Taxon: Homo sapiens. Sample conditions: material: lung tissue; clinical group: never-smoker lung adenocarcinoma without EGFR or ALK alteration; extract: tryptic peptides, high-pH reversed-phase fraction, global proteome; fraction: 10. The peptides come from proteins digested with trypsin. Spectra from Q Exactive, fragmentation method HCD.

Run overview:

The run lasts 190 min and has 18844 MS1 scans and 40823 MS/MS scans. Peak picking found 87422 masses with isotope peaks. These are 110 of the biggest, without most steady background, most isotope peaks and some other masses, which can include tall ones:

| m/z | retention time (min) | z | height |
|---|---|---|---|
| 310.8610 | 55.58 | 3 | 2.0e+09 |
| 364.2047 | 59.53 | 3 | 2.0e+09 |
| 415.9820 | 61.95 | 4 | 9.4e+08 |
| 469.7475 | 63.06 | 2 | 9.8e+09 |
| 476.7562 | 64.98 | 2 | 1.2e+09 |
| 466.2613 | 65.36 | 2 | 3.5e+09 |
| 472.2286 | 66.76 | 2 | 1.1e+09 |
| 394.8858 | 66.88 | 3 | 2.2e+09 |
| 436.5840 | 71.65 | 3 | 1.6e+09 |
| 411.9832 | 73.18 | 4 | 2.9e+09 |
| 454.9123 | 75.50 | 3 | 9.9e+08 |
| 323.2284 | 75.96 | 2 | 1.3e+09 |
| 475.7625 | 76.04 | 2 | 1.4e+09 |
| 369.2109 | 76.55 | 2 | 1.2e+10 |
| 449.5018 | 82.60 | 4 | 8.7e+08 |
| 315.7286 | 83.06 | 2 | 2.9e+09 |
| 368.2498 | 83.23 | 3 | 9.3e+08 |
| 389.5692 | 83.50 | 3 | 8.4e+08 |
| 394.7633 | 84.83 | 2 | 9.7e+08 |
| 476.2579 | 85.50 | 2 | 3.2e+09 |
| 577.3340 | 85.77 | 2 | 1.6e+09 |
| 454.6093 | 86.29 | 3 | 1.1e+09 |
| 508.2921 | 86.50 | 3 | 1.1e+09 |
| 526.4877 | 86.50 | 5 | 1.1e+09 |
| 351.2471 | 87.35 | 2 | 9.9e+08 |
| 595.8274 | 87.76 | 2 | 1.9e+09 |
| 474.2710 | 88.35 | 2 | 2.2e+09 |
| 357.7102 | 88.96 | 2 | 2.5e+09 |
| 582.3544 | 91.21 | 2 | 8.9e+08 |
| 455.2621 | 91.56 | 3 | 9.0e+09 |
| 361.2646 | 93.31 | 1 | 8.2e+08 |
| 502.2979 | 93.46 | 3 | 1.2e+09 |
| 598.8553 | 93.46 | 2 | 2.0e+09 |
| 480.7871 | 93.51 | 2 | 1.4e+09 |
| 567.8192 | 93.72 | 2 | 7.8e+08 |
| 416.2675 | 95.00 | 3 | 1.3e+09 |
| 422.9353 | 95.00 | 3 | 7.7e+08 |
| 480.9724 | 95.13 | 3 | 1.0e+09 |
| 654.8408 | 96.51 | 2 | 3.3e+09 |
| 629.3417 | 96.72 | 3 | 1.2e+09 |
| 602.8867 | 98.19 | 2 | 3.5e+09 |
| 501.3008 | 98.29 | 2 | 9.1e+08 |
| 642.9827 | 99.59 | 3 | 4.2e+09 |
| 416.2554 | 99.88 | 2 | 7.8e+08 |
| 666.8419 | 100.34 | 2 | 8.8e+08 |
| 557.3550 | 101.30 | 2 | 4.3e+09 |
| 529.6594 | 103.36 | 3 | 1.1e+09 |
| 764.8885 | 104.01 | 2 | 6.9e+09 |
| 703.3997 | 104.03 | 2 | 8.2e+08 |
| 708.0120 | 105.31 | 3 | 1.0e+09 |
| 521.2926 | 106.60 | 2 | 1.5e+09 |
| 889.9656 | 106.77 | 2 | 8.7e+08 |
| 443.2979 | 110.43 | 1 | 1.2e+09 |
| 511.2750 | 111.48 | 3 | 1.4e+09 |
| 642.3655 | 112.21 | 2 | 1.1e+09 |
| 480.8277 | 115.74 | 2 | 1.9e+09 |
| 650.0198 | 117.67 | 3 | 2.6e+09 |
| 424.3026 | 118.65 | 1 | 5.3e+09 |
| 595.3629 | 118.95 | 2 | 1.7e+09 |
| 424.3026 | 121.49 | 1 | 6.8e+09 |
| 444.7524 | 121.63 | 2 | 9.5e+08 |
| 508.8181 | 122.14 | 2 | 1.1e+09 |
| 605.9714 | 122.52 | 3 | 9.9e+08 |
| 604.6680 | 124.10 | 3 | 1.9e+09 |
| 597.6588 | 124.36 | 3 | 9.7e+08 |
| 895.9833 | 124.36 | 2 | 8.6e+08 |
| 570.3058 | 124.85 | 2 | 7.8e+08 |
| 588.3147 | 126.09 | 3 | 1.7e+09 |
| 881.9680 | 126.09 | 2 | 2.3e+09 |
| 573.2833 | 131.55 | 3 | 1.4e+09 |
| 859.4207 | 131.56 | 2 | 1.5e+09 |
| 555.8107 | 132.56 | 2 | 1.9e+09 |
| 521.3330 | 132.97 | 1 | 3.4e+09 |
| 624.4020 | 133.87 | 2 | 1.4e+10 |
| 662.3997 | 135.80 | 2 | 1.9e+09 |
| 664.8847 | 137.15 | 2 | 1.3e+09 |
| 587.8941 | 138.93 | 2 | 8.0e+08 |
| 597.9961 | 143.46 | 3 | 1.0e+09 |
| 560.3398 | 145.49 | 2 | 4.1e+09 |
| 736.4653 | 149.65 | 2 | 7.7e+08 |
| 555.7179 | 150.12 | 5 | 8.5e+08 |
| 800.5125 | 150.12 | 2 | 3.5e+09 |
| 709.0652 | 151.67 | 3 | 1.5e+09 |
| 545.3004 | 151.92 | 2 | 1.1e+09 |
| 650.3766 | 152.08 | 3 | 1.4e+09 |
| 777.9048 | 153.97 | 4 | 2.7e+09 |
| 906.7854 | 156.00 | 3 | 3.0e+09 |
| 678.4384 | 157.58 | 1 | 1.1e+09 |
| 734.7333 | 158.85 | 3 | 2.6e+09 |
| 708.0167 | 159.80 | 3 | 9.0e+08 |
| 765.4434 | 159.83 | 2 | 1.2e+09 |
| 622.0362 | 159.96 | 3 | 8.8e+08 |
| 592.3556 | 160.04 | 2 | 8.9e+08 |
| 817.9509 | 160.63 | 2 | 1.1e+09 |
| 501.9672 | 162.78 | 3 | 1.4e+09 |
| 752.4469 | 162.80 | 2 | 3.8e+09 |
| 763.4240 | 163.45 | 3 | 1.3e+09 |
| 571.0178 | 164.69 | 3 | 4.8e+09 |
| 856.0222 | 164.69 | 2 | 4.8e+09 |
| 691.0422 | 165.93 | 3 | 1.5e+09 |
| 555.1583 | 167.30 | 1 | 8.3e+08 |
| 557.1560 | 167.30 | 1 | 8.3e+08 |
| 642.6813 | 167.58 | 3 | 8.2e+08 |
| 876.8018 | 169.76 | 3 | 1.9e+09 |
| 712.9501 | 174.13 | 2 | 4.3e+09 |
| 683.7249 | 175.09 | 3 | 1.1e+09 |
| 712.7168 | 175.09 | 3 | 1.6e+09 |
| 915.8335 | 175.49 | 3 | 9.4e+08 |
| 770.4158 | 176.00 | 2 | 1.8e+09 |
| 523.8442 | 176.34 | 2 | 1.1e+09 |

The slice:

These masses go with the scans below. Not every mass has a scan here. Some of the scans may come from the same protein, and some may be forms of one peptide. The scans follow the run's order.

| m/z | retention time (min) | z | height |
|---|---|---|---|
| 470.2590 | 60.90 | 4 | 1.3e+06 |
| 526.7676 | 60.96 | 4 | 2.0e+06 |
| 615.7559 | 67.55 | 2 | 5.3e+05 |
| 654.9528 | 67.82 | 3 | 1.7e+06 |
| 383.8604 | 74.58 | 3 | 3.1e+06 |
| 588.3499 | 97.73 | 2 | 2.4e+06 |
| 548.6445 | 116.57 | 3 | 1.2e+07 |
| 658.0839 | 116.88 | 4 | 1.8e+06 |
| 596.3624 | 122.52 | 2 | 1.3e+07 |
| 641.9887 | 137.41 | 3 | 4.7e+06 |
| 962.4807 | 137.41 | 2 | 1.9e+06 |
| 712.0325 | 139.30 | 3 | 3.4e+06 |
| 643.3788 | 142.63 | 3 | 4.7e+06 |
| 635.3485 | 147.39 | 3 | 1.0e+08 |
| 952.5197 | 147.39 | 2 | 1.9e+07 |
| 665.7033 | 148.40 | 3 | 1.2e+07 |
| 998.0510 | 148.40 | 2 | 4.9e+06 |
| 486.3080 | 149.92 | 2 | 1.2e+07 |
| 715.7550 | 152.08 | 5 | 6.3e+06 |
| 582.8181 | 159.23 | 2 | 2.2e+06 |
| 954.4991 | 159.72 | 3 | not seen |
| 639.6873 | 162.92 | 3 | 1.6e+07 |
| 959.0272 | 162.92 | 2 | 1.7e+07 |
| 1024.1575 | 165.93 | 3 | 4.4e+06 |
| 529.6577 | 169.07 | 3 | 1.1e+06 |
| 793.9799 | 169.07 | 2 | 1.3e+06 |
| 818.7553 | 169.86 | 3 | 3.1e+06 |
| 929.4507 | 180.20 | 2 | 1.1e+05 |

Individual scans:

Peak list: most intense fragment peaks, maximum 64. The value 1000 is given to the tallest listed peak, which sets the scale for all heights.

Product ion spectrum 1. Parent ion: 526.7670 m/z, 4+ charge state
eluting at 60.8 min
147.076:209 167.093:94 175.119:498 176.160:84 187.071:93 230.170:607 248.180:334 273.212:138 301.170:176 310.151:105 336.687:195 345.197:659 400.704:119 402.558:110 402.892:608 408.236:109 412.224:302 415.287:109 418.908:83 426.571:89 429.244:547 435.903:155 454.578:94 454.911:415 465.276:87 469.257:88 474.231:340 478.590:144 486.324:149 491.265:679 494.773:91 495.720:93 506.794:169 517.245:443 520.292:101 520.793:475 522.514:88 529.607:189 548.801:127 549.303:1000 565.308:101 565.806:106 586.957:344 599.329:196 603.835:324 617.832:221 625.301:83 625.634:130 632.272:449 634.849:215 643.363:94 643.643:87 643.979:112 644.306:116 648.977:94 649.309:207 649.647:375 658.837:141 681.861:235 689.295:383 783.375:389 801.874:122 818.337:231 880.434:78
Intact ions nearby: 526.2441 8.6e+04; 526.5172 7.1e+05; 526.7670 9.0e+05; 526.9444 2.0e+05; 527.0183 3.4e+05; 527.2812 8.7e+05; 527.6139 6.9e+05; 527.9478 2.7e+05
Peptide call: no reliable match

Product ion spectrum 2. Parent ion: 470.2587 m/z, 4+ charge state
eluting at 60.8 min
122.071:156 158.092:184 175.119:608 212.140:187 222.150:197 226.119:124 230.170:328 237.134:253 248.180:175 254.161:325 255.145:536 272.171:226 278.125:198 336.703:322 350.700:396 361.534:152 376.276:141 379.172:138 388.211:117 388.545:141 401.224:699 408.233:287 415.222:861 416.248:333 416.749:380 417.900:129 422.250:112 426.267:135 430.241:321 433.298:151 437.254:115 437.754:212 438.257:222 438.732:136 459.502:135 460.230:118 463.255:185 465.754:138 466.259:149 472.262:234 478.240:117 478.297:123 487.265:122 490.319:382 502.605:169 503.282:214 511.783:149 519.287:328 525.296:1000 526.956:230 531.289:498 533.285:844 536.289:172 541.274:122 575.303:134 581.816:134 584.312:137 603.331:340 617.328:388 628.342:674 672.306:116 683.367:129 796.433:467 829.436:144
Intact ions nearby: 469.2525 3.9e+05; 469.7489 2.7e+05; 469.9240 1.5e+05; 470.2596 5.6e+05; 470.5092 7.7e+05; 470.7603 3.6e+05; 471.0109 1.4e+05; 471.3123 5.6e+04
Peptide call: (tmt)-GRQEEPRPAPTGTPR [99%]
Matched peaks: 175.119: y1, 272.171: y2, 430.241: y4, 531.289: y5, 628.342: y6, 796.433: y8, 525.296: y10 2+, 222.150: b2 2+, 350.700: b4 2+, 829.436: b5, 415.222: b5 2+, 361.534: b7 3+, 502.605: b12 3+, 536.289: b13 3+, 158.092: y1-NH3, 254.161: y2-H2O, 255.145: y2-NH3, 426.267: b2-NH3, 683.367: b4-NH3, 533.285: b7-NH3 2+, 581.816: b8-NH3 2+, 617.328: b9-NH3 2+, 465.754: p-H2O 4+, 422.250: internal-PRPA, 230.170: whole tag

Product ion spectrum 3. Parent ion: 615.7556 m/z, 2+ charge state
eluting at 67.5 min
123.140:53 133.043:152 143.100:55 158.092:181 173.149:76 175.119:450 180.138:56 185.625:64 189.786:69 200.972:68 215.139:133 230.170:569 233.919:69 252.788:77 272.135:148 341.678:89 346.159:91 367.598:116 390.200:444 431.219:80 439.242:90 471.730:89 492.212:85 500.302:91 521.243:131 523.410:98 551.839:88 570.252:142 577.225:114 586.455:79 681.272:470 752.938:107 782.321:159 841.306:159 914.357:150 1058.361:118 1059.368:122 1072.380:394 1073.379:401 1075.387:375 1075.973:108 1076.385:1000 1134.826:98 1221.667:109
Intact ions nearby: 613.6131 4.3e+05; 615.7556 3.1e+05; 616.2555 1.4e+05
Peptide call: (tmt)-C(cam)MC(cam)TC(cam)NR [95%]
Matched peaks: 175.119: y1, 841.306: y6, 390.200: b1, 521.243: b2, 681.272: b3, 782.321: b4, 158.092: y1-NH3, 272.135: y2-NH3, 133.043: imm(C(cam)), 230.170: whole tag

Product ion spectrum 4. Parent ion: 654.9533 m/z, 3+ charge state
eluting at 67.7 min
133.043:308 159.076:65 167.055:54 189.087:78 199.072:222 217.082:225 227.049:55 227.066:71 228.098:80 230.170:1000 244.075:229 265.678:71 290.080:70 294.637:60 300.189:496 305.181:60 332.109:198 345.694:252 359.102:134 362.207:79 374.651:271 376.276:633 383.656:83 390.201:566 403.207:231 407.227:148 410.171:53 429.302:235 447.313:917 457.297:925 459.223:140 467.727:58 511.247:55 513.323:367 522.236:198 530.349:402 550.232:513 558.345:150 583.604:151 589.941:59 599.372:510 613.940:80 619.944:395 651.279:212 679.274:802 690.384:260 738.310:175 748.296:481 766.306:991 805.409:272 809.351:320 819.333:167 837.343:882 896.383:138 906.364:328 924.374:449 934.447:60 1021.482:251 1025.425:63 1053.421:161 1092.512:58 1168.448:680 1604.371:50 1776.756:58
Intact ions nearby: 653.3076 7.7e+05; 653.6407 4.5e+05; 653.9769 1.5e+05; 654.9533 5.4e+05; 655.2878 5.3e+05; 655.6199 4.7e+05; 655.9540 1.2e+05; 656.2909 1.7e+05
Peptide call: unassigned

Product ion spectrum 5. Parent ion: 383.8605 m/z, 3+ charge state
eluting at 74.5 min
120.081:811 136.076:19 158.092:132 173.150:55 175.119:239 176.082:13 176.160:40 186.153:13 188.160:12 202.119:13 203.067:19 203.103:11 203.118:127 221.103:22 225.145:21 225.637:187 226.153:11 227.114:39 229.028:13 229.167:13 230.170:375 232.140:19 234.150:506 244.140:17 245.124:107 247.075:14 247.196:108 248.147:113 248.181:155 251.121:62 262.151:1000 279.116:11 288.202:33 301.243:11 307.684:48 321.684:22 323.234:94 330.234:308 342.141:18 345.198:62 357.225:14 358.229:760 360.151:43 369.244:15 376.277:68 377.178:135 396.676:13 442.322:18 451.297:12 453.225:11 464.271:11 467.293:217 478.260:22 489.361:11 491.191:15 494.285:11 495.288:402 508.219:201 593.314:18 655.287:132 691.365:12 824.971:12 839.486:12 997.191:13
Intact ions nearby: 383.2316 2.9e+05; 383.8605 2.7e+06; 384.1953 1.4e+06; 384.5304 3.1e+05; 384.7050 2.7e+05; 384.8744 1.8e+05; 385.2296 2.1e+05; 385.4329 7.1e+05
Peptide call: (tmt)-QHFMDSR [99%]
Matched peaks: 175.119: y1, 262.151: y2, 377.178: y3, 508.219: y4, 655.287: y5, 396.676: y6 2+, 358.229: b1, 495.288: b2, 248.147: b2 2+, 321.684: b3 2+, 158.092: y1-NH3, 244.140: y2-H2O, 245.124: y2-NH3, 360.151: y3-NH3, 491.191: y4-NH3, 478.260: b2-NH3, 330.234: a1, 467.293: a2, 203.067: internal-DS, 247.075: internal-MD, 251.121: internal-FM-CO, 279.116: internal-FM, 120.081: imm(F), 230.170: whole tag

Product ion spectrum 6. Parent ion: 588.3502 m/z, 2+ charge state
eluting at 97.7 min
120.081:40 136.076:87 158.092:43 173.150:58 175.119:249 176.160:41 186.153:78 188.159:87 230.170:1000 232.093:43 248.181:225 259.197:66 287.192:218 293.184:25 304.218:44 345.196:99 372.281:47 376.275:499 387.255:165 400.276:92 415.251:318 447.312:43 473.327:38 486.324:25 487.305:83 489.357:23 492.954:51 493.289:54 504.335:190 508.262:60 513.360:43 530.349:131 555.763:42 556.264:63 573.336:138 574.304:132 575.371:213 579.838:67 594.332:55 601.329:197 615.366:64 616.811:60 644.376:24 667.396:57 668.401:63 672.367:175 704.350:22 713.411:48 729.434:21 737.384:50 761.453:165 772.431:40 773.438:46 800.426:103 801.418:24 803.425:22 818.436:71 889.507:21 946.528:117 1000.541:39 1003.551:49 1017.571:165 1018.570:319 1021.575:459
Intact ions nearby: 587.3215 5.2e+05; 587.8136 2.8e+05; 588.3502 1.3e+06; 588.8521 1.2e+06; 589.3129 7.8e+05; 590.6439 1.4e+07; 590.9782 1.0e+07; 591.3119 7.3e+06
Peptide call: (tmt)-GQWAGAK(tmt) [99%]
Matched peaks: 376.275: y1, 447.312: y2, 504.335: y3, 575.371: y4, 761.453: y5, 889.507: y6, 287.192: b1, 415.251: b2, 601.329: b3, 672.367: b4, 800.426: b6, 486.324: y3-H2O, 487.305: y3-NH3, 259.197: a1, 387.255: a2, 573.336: a3, 644.376: a4, 772.431: a6, 579.838: p-NH3 2+, 230.170: whole tag

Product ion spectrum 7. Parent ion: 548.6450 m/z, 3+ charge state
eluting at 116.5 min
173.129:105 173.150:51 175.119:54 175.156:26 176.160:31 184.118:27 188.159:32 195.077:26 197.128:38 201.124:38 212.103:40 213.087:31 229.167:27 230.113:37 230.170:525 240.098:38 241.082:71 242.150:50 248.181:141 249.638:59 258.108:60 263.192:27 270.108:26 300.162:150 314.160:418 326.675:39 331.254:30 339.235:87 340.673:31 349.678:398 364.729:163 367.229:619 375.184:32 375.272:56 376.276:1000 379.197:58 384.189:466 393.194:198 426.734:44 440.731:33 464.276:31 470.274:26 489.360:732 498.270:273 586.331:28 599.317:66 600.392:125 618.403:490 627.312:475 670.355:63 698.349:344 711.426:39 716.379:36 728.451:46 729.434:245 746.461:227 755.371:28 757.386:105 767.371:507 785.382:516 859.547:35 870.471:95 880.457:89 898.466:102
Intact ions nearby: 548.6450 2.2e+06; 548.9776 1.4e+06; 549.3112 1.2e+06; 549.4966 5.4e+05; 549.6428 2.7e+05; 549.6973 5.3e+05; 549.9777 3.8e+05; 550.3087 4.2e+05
Peptide call: (tmt)-HMEASLQELK(tmt) [99%]
Matched peaks: 376.276: y1, 489.360: y2, 618.403: y3, 746.461: y4, 859.547: y5, 367.229: b1, 184.118: b1 2+, 498.270: b2, 249.638: b2 2+, 627.312: b3, 314.160: b3 2+, 698.349: b4, 349.678: b4 2+, 785.382: b5, 393.194: b5 2+, 898.466: b6, 600.392: y3-H2O, 728.451: y4-H2O, 729.434: y4-NH3, 364.729: y4-H2O 2+, 340.673: b4-H2O 2+, 767.371: b5-H2O, 384.189: b5-H2O 2+, 880.457: b6-H2O, 440.731: b6-H2O 2+, 339.235: a1, 470.274: a2, 599.317: a3, 670.355: a4, 757.386: a5, 870.471: a6, 173.129: internal-SL-CO, 201.124: internal-SL, 230.113: internal-QE-CO, 240.098: internal-QE-H2O, 242.150: internal-LQ, 258.108: internal-QE, 230.170: whole tag

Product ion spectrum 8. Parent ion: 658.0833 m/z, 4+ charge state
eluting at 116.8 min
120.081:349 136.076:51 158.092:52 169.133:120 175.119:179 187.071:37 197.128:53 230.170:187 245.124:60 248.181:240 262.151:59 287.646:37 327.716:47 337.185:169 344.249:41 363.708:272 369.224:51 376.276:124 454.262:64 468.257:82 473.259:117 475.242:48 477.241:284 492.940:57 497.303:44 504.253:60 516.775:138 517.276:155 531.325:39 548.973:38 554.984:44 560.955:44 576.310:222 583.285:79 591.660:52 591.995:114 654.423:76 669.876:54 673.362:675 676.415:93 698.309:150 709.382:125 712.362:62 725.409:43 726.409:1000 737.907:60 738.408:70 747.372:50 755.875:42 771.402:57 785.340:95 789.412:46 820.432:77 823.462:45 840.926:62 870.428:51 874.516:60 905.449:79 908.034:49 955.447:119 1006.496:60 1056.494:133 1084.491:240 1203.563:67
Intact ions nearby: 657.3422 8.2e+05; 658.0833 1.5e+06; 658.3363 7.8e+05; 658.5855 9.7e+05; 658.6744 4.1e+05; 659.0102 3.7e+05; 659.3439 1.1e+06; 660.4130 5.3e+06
Peptide call: (tmt)-RGAPDPRVDDDSLGEFPVTNSR [99%]
Matched peaks: 175.119: y1, 262.151: y2, 477.241: y4, 576.310: y5, 673.362: y6, 337.185: y6 2+, 820.432: y7, 475.242: y8 2+, 1006.496: y9, 726.409: b5, 363.708: b5 2+, 823.462: b6, 712.362: b11 2+, 755.875: b12 2+, 504.253: b12 3+, 840.926: b14 2+, 560.955: b14 3+, 905.449: b15 2+, 158.092: y1-NH3, 245.124: y2-NH3, 497.303: b3-NH3, 709.382: b5-NH3, 169.133: internal-PV-CO, 187.071: internal-GE, 197.128: internal-PV, 468.257: internal-DPRV, 583.285: internal-PRVDD, 698.309: internal-PRVDDD, 120.081: imm(F), 230.170: whole tag

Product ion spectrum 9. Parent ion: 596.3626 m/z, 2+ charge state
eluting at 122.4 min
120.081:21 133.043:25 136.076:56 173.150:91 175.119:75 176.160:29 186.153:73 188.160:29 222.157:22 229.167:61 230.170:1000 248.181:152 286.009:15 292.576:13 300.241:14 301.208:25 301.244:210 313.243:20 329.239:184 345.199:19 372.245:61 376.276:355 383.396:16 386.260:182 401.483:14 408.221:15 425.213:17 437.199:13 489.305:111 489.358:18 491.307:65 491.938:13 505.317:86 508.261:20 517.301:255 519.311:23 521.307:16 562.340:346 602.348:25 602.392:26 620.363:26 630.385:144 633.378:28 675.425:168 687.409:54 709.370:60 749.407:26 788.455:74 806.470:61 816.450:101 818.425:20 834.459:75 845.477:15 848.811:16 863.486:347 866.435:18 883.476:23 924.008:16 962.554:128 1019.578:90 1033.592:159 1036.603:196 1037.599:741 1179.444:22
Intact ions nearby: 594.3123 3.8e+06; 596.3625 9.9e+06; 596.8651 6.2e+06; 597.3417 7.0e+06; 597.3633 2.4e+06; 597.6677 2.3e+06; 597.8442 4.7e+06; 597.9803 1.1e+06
Peptide call: (tmt)-VGMLGEK(tmt) [99%]
Matched peaks: 376.276: y1, 505.317: y2, 562.340: y3, 675.425: y4, 806.470: y5, 863.486: y6, 329.239: b1, 386.260: b2, 517.301: b3, 630.385: b4, 687.409: b5, 816.450: b6, 788.455: y5-H2O, 845.477: y6-H2O, 301.244: a1, 489.305: a3, 602.392: a4, 230.170: whole tag

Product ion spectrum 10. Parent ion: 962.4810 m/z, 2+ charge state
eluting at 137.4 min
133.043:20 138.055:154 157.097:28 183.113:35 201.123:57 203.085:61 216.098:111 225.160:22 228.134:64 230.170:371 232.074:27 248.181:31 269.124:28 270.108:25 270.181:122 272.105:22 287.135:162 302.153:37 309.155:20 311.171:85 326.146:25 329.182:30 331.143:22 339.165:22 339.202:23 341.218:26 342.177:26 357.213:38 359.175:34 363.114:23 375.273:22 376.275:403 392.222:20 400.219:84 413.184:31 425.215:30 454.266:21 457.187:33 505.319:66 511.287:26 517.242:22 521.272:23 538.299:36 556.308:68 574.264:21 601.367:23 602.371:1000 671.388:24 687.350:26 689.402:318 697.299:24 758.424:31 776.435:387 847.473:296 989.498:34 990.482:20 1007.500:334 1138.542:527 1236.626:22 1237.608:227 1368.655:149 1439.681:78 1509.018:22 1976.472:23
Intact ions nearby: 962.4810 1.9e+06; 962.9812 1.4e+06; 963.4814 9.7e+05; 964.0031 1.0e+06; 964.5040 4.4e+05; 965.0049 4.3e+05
Peptide call: GVLSQAMVMC(cam)ASSPEK(tmt) [99%]
Matched peaks: 376.275: y1, 505.319: y2, 602.371: y3, 689.402: y4, 776.435: y5, 847.473: y6, 1007.500: y7, 1138.542: y8, 1237.608: y9, 1368.655: y10, 1439.681: y11, 157.097: b2, 270.181: b3, 357.213: b4, 556.308: b6, 687.350: b7, 671.388: y4-H2O, 758.424: y5-H2O, 989.498: y7-H2O, 990.482: y7-NH3, 339.202: b4-H2O, 538.299: b6-H2O, 183.113: internal-LS-H2O, 201.123: internal-LS, 203.085: internal-AM, 216.098: internal-SQ, 232.074: internal-C(cam)A, 269.124: internal-SQA-H2O, 287.135: internal-SQA, 302.153: internal-AMV, 311.171: internal-LSQ-H2O, 329.182: internal-LSQ, 331.143: internal-QAM, 363.114: internal-MC(cam)A, 400.219: internal-LSQA, 133.043: imm(C(cam)), 230.170: whole tag

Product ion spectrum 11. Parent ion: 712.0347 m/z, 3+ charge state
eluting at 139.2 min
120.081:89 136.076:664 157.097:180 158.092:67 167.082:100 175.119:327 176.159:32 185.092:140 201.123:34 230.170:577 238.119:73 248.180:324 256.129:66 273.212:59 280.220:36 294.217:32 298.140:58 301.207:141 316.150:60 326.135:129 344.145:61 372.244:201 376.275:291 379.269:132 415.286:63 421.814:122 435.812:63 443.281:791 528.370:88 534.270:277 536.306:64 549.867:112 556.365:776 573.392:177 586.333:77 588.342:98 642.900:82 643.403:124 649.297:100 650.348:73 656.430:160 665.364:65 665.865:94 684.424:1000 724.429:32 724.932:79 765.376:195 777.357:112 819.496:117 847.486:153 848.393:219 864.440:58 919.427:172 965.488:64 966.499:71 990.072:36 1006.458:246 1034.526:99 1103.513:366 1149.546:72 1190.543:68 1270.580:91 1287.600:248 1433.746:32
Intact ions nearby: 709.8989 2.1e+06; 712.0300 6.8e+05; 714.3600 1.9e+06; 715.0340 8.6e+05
Peptide call: (tmt)-AAALQYPSPSAAQDMVER [99%]
Matched peaks: 175.119: y1, 534.270: y4, 649.297: y5, 777.357: y6, 848.393: y7, 919.427: y8, 1006.458: y9, 1103.513: y10, 1190.543: y11, 1287.600: y12, 301.207: b1, 372.244: b2, 443.281: b3, 556.365: b4, 684.424: b5, 847.486: b6, 158.092: y1-NH3, 316.150: y5-H2O 2+, 1270.580: y12-NH3, 273.212: a1, 415.286: a3, 528.370: a4, 656.430: a5, 819.496: a6, 157.097: internal-PS-CO, 167.082: internal-PS-H2O, 185.092: internal-PS, 238.119: internal-PSA-H2O, 256.129: internal-PSA, 136.076: imm(Y), 230.170: whole tag

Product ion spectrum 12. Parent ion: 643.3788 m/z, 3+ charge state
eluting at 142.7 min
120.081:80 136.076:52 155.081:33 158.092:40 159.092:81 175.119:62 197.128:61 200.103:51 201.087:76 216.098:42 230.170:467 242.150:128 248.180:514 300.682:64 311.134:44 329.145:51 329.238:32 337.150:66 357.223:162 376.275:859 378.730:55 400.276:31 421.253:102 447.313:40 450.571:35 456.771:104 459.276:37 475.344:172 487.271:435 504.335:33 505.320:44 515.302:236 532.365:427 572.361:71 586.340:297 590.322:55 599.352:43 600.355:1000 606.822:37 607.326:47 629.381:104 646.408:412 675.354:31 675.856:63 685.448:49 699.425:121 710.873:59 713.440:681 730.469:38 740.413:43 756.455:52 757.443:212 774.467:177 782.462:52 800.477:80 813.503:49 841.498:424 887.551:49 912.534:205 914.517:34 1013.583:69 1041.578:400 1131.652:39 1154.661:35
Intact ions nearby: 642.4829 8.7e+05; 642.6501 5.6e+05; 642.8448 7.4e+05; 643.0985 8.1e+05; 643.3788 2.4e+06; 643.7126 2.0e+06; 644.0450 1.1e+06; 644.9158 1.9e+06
Peptide call: (tmt)-QELIQAEIQNGVK(tmt) [99%]
Matched peaks: 376.275: y1, 475.344: y2, 532.365: y3, 646.408: y4, 774.467: y5, 887.551: y6, 487.271: b2, 600.355: b3, 713.440: b4, 841.498: b5, 912.534: b6, 1041.578: b7, 1154.661: b8, 629.381: y4-NH3, 757.443: y5-NH3, 459.276: a2, 572.361: a3, 685.448: a4, 813.503: a5, 1013.583: a7, 200.103: internal-QA, 201.087: internal-AE, 242.150: internal-IQ, 311.134: internal-QAE-H2O, 329.145: internal-QAE, 230.170: whole tag

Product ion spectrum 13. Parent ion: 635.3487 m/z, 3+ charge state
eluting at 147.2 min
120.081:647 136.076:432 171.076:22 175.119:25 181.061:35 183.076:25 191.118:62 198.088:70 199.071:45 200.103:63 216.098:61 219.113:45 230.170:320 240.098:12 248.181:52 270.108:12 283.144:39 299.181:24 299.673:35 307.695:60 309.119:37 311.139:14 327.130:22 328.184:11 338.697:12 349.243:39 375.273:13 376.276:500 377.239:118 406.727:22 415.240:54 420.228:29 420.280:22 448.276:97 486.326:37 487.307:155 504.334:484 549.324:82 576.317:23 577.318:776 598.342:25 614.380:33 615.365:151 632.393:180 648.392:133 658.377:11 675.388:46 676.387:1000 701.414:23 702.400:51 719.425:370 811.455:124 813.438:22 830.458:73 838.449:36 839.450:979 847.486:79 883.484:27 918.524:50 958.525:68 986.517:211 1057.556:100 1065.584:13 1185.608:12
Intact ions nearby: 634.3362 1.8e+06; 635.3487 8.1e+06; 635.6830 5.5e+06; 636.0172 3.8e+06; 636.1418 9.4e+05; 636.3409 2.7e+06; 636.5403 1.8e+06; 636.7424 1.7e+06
Peptide call: (tmt)-FAEVYFAQSQQK(tmt) [99%]
Matched peaks: 376.276: y1, 504.334: y2, 632.393: y3, 719.425: y4, 847.486: y5, 918.524: y6, 1065.584: y7, 377.239: b1, 448.276: b2, 577.318: b3, 676.387: b4, 839.450: b5, 986.517: b6, 1057.556: b7, 1185.608: b8, 486.326: y2-H2O, 487.307: y2-NH3, 614.380: y3-H2O, 615.365: y3-NH3, 701.414: y4-H2O, 702.400: y4-NH3, 830.458: y5-NH3, 415.240: y5-H2O 2+, 658.377: b4-H2O, 349.243: a1, 420.280: a2, 549.324: a3, 648.392: a4, 811.455: a5, 958.525: a6, 191.118: internal-FA-CO, 198.088: internal-QS-H2O, 200.103: internal-AQ, 216.098: internal-QS, 219.113: internal-FA, 283.144: internal-YF-CO, 311.139: internal-YF, 120.081: imm(F), 136.076: imm(Y), 230.170: whole tag

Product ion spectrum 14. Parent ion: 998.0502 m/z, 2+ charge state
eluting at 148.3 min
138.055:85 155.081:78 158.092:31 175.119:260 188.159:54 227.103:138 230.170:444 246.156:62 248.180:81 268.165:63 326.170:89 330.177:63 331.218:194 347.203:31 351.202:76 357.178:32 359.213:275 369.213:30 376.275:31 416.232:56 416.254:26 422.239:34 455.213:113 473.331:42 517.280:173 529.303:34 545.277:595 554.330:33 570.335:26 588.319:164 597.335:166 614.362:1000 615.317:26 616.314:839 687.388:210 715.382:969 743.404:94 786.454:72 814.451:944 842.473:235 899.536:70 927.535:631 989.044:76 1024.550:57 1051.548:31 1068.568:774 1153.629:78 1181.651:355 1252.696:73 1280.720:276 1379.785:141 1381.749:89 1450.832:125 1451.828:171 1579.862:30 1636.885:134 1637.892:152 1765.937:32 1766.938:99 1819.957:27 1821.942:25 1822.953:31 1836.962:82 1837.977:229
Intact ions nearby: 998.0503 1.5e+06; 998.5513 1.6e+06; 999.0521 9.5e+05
Peptide call: (tmt)-EGEAVVLPEVEPGLTAR [99%]
Matched peaks: 175.119: y1, 246.156: y2, 347.203: y3, 614.362: y6, 743.404: y7, 842.473: y8, 1068.568: y10, 1181.651: y11, 1280.720: y12, 1379.785: y13, 1450.832: y14, 1579.862: y15, 1636.885: y16, 359.213: b1, 416.232: b2, 545.277: b3, 616.314: b4, 715.382: b5, 814.451: b6, 927.535: b7, 1153.629: b9, 1252.696: b10, 1381.749: b11, 158.092: y1-NH3, 330.177: y3-NH3, 597.335: y6-NH3, 1051.548: y10-NH3, 331.218: a1, 517.280: a3, 588.319: a4, 687.388: a5, 786.454: a6, 899.536: a7, 989.044: p-H2O 2+, 155.081: internal-PG, 227.103: internal-PE, 268.165: internal-PGL, 326.170: internal-PEV, 357.178: internal-GEAV, 369.213: internal-PGLT, 455.213: internal-PEVE, 230.170: whole tag, 1451.828: y14 M+1, 1637.892: y16 M+1

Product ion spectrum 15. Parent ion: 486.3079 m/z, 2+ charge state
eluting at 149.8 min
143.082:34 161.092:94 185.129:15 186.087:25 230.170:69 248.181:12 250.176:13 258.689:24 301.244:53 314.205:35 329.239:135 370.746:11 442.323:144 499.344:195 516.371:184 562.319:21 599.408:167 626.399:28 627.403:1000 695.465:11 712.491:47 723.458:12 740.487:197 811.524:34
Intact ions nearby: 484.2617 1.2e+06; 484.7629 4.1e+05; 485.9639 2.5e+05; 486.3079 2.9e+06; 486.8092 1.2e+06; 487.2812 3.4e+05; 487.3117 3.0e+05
Peptide call: (tmt)-VLGQLAAA [99%]
Matched peaks: 161.092: y2, 329.239: b1, 442.323: b2, 499.344: b3, 627.403: b4, 740.487: b5, 811.524: b6, 143.082: y2-H2O, 723.458: b5-NH3, 301.244: a1, 599.408: a4, 712.491: a5, 185.129: internal-LA, 186.087: internal-GQ, 230.170: whole tag

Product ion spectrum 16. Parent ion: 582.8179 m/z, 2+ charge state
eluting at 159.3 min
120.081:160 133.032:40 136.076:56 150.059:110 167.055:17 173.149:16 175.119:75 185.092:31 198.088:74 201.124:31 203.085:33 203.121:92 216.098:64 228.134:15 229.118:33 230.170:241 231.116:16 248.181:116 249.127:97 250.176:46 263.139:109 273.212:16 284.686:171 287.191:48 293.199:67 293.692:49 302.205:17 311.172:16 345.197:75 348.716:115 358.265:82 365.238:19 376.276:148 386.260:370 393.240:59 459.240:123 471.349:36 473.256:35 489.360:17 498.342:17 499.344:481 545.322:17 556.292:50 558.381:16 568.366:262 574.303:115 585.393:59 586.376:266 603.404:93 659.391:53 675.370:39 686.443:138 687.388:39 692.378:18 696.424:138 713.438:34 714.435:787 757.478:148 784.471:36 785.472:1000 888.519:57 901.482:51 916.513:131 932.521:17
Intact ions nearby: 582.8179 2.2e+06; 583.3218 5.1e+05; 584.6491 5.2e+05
Peptide call: (tmt)-GVLSQAMVM [99%]
Matched peaks: 150.059: y1, 249.127: y2, 287.191: b1, 386.260: b2, 499.344: b3, 586.376: b4, 714.435: b5, 785.472: b6, 916.513: b7, 231.116: y2-H2O, 568.366: b4-H2O, 696.424: b5-H2O, 358.265: a2, 471.349: a3, 558.381: a4, 686.443: a5, 757.478: a6, 888.519: a7, 574.303: p-NH3 2+, 198.088: internal-SQ-H2O, 201.124: internal-LS, 203.085: internal-AM, 216.098: internal-SQ, 230.170: whole tag

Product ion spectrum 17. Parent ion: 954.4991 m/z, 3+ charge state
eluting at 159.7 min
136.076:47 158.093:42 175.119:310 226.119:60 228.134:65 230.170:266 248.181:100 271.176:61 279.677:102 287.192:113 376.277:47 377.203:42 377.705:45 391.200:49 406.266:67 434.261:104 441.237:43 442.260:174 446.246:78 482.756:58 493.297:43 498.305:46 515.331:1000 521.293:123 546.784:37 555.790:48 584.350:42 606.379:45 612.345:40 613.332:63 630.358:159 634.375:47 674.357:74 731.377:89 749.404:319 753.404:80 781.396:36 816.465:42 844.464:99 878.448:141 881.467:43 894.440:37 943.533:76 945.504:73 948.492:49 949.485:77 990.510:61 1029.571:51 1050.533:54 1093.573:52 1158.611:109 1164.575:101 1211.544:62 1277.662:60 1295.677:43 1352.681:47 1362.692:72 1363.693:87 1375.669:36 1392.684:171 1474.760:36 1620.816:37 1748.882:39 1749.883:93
Peptide call: (tmt)-TDLDGLVQQGYQSLNDIPDRVQR isolated at M+2 [90%]
Matched peaks: 175.119: y1, 279.677: y4 2+, 442.260: y7 2+, 613.332: y10 2+, 1093.573: y19 2+, 446.246: b2, 674.357: b4, 731.377: b5, 844.464: b6, 943.533: b7, 158.093: y1-NH3, 753.404: y6-NH3, 377.203: y6-NH3 2+, 1295.677: y11-NH3, 816.465: a6, 136.076: imm(Y), 230.170: whole tag, 377.705: y6-NH3 2+ M+1

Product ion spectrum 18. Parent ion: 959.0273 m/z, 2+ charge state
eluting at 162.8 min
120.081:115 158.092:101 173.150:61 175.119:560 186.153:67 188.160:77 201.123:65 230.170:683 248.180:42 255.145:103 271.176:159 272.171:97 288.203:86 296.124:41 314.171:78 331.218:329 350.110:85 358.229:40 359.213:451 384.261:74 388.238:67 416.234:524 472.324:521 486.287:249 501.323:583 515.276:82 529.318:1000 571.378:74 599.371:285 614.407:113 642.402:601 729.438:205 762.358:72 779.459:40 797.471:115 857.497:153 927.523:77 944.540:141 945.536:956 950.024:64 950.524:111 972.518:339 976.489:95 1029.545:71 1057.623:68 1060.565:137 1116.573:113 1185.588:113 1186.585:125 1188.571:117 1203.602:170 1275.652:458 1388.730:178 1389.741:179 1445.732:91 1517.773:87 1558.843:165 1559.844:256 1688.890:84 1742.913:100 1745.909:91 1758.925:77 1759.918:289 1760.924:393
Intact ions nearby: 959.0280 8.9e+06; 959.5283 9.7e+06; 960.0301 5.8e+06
Peptide call: (tmt)-EGLISQDGSSLEALLR [99%]
Matched peaks: 175.119: y1, 288.203: y2, 472.324: y4, 945.536: y9, 1060.565: y10, 1275.652: y12, 1388.730: y13, 1558.843: y15, 359.213: b1, 416.234: b2, 529.318: b3, 642.402: b4, 729.438: b5, 857.497: b6, 972.518: b7, 1029.545: b8, 1116.573: b9, 1203.602: b10, 1445.732: b12, 158.092: y1-NH3, 271.176: y2-NH3, 384.261: y3-NH3, 927.523: y9-H2O, 1185.588: b10-H2O, 1186.585: b10-NH3, 331.218: a1, 388.238: a2, 501.323: a3, 614.407: a4, 950.024: p-H2O 2+, 201.123: internal-IS, 314.171: internal-LEA, 230.170: whole tag, 950.524: p-H2O 2+ M+1, 1389.741: y13 M+1, 1559.844: y15 M+1

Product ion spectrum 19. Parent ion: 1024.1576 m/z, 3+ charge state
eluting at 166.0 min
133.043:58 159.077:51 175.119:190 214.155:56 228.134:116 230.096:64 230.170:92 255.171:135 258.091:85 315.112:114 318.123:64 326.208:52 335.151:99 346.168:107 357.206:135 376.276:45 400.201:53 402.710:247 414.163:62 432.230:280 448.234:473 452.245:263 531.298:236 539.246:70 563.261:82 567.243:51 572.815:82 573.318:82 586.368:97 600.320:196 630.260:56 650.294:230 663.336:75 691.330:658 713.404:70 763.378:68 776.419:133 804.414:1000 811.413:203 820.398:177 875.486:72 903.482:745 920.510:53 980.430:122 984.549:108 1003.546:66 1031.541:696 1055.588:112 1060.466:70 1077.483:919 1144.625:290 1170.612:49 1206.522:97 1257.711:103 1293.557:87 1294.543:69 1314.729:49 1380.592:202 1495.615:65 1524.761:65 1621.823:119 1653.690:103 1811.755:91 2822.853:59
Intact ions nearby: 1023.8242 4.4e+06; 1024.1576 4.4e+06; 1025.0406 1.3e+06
Peptide call: (tmt)-SDVC(cam)LVQLLGTGTDSSEPC(cam)GLSDLC(cam)R isolated at M+2 [99%]
Matched peaks: 175.119: y1, 335.151: y2, 448.234: y3, 563.261: y4, 650.294: y5, 763.378: y6, 820.398: y7, 980.430: y8, 1077.483: y9, 539.246: y9 2+, 1206.522: y10, 1293.557: y11, 1380.592: y12, 1495.615: y13, 1653.690: y15, 1811.755: y17, 432.230: b2, 531.298: b3, 691.330: b4, 804.414: b5, 903.482: b6, 1031.541: b7, 1144.625: b8, 1257.711: b9, 1314.729: b10, 318.123: y2-NH3, 1060.466: y9-NH3, 663.336: a4, 776.419: a5, 875.486: a6, 1003.546: a7, 159.077: internal-GT, 228.134: internal-VQ, 230.096: internal-PC(cam)-CO, 258.091: internal-PC(cam), 315.112: internal-PC(cam)G, 630.260: internal-PC(cam)GLSD, 133.043: imm(C(cam)), 230.170: whole tag

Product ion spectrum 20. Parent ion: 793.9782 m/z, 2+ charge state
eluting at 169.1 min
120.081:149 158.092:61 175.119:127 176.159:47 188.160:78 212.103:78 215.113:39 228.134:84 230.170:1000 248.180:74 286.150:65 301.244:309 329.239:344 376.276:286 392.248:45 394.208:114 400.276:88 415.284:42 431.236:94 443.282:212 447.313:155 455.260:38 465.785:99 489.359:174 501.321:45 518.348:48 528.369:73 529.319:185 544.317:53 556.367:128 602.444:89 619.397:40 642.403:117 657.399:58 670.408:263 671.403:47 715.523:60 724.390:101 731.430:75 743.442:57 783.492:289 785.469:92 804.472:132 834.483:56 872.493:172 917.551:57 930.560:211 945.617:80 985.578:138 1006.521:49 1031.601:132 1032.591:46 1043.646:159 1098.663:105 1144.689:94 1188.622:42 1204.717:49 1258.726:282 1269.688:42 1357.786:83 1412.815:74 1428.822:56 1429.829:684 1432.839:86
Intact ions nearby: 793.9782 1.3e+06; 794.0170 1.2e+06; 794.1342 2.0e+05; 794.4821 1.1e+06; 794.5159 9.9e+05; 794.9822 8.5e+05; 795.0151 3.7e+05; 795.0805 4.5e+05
Peptide call: (tmt)-VNLNIFLLGAAGR [90%]
Matched peaks: 175.119: y1, 431.236: y5, 544.317: y6, 657.399: y7, 804.472: y8, 917.551: y9, 1031.601: y10, 1144.689: y11, 1258.726: y12, 329.239: b1, 443.282: b2, 556.367: b3, 670.408: b4, 783.492: b5, 930.560: b6, 1043.646: b7, 158.092: y1-NH3, 215.113: y2-NH3, 286.150: y3-NH3, 301.244: a1, 415.284: a2, 528.369: a3, 785.469: p-NH3 2+, 228.134: internal-NL, 455.260: internal-NLNI, 120.081: imm(F), 230.170: whole tag
Probably mixed in: (tmt)-VAEITELILK(tmt) [z=2] - 376.276: y1, 400.276: b2, 489.359: y2, 529.319: b3, 602.444: y3, 642.403: b4, 715.523: y4, 872.493: b6, 945.617: y6, 985.578: b7, 1098.663: b8

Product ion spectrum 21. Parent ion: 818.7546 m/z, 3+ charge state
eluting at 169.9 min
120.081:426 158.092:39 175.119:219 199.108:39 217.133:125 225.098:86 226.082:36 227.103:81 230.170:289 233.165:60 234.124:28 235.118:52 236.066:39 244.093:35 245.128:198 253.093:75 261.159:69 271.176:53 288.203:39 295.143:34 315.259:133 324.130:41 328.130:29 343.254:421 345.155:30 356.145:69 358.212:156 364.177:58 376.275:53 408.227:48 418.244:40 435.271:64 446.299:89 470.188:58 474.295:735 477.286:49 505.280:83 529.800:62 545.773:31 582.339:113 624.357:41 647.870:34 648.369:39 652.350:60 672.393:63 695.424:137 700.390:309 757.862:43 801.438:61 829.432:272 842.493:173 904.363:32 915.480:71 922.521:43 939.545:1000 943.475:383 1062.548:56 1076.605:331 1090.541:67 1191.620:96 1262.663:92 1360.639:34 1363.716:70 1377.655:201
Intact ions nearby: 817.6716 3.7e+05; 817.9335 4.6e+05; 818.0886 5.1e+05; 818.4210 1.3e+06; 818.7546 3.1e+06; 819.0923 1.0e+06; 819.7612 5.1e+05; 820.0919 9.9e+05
Peptide call: unknown

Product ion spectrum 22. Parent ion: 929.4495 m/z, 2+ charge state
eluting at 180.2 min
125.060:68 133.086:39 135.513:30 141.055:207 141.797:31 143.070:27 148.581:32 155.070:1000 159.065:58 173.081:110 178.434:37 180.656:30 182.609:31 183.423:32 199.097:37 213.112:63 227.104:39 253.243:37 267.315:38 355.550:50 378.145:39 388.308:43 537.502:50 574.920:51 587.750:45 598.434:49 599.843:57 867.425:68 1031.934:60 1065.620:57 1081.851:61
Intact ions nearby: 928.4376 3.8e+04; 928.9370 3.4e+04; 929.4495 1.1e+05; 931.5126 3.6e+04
Peptide call: unidentified

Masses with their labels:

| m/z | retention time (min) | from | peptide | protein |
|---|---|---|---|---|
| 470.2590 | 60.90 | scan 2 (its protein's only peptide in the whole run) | (tmt)-GRQEEPRPAPTGTPR | ARMC9 (rests on one peptide) |
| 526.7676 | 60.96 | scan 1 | unknown | - |
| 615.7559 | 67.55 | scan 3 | (tmt)-C(cam)MC(cam)TC(cam)NR | RHOT1 (or a close relative) |
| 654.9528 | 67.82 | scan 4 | unknown | - |
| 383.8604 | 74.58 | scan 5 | (tmt)-QHFMDSR | RHOT1 (or a close relative) |
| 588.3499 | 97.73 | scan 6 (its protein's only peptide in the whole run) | (tmt)-GQWAGAK(tmt) | GHDC (rests on one peptide) |
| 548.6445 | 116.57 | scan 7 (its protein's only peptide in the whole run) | (tmt)-HMEASLQELK(tmt) | IGFBP5 (rests on one peptide) |
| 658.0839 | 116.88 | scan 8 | (tmt)-RGAPDPRVDDDSLGEFPVTNSR | DPF2 |
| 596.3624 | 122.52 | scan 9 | (tmt)-VGMLGEK(tmt) | C16orf89 |
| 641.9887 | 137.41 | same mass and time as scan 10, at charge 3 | GVLSQAMVMC(cam)ASSPEK(tmt) | AIMP1 |
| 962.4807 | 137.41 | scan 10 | GVLSQAMVMC(cam)ASSPEK(tmt) | AIMP1 |
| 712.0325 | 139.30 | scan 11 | (tmt)-AAALQYPSPSAAQDMVER | BCAR1 |
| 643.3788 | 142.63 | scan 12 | (tmt)-QELIQAEIQNGVK(tmt) | AIMP1 |
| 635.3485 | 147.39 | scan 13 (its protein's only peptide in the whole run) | (tmt)-FAEVYFAQSQQK(tmt) | MLEC (rests on one peptide) |
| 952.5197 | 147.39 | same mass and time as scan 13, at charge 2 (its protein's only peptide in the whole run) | (tmt)-FAEVYFAQSQQK(tmt) | MLEC (rests on one peptide) |
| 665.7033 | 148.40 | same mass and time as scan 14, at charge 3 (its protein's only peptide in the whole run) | (tmt)-EGEAVVLPEVEPGLTAR | SDC1 (rests on one peptide) |
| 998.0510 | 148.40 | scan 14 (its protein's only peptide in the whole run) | (tmt)-EGEAVVLPEVEPGLTAR | SDC1 (rests on one peptide) |
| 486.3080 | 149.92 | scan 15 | (tmt)-VLGQLAAA | BCAR1 |
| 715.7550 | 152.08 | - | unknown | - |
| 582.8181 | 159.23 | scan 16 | (tmt)-GVLSQAMVM | AIMP1 |
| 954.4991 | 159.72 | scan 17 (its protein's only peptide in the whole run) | (tmt)-TDLDGLVQQGYQSLNDIPDRVQR isolated at M+2 | PROM1 (rests on one peptide) |
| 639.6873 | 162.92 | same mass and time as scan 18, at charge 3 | (tmt)-EGLISQDGSSLEALLR | DPF2 |
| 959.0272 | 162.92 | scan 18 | (tmt)-EGLISQDGSSLEALLR | DPF2 |
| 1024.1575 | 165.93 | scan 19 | (tmt)-SDVC(cam)LVQLLGTGTDSSEPC(cam)GLSDLC(cam)R isolated at M+2 | C16orf89 |
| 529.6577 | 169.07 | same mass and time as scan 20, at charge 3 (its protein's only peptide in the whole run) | (tmt)-VNLNIFLLGAAGR | PROM1 (rests on one peptide) |
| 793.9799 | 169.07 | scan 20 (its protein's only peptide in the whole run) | (tmt)-VNLNIFLLGAAGR | PROM1 (rests on one peptide) |
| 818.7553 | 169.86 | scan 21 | unknown | - |
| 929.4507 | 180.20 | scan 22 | unknown | - |

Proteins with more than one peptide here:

- Scans 3 and 5: 2 peptides of Isoform 3 of Mitochondrial Rho GTPase 1 (RHOT1, Q8IXI2-3). These scans cover residues 513-519 and 618-624 of its 691 residues. Each could also come from a close relative.
- Scans 8 and 18: 2 peptides of Zinc finger protein ubi-d4 (DPF2, Q92785). These scans cover residues 109-124 and 131-152 of its 391 residues.
- Scans 9 and 19: 2 peptides of UPF0764 protein C16orf89 (C16orf89, Q6UX73). These scans cover residues 92-98 and 159-184 of its 402 residues.
- Scans 10, 12 and 16: 3 peptides of Aminoacyl tRNA synthase complex-interacting multifunctional protein 1 (AIMP1, Q12904). These scans cover residues 64-76 and 220-235 of its 312 residues.
- Scans 11 and 15: 2 peptides of Breast cancer anti-estrogen resistance protein 1 (BCAR1, P56945). These scans cover residues 832-849 and 863-870 of its 870 residues.
- Scans 17 and 20: 2 peptides of Prominin-1 (PROM1, O43490). These scans cover residues 351-373 and 603-615 of its 865 residues.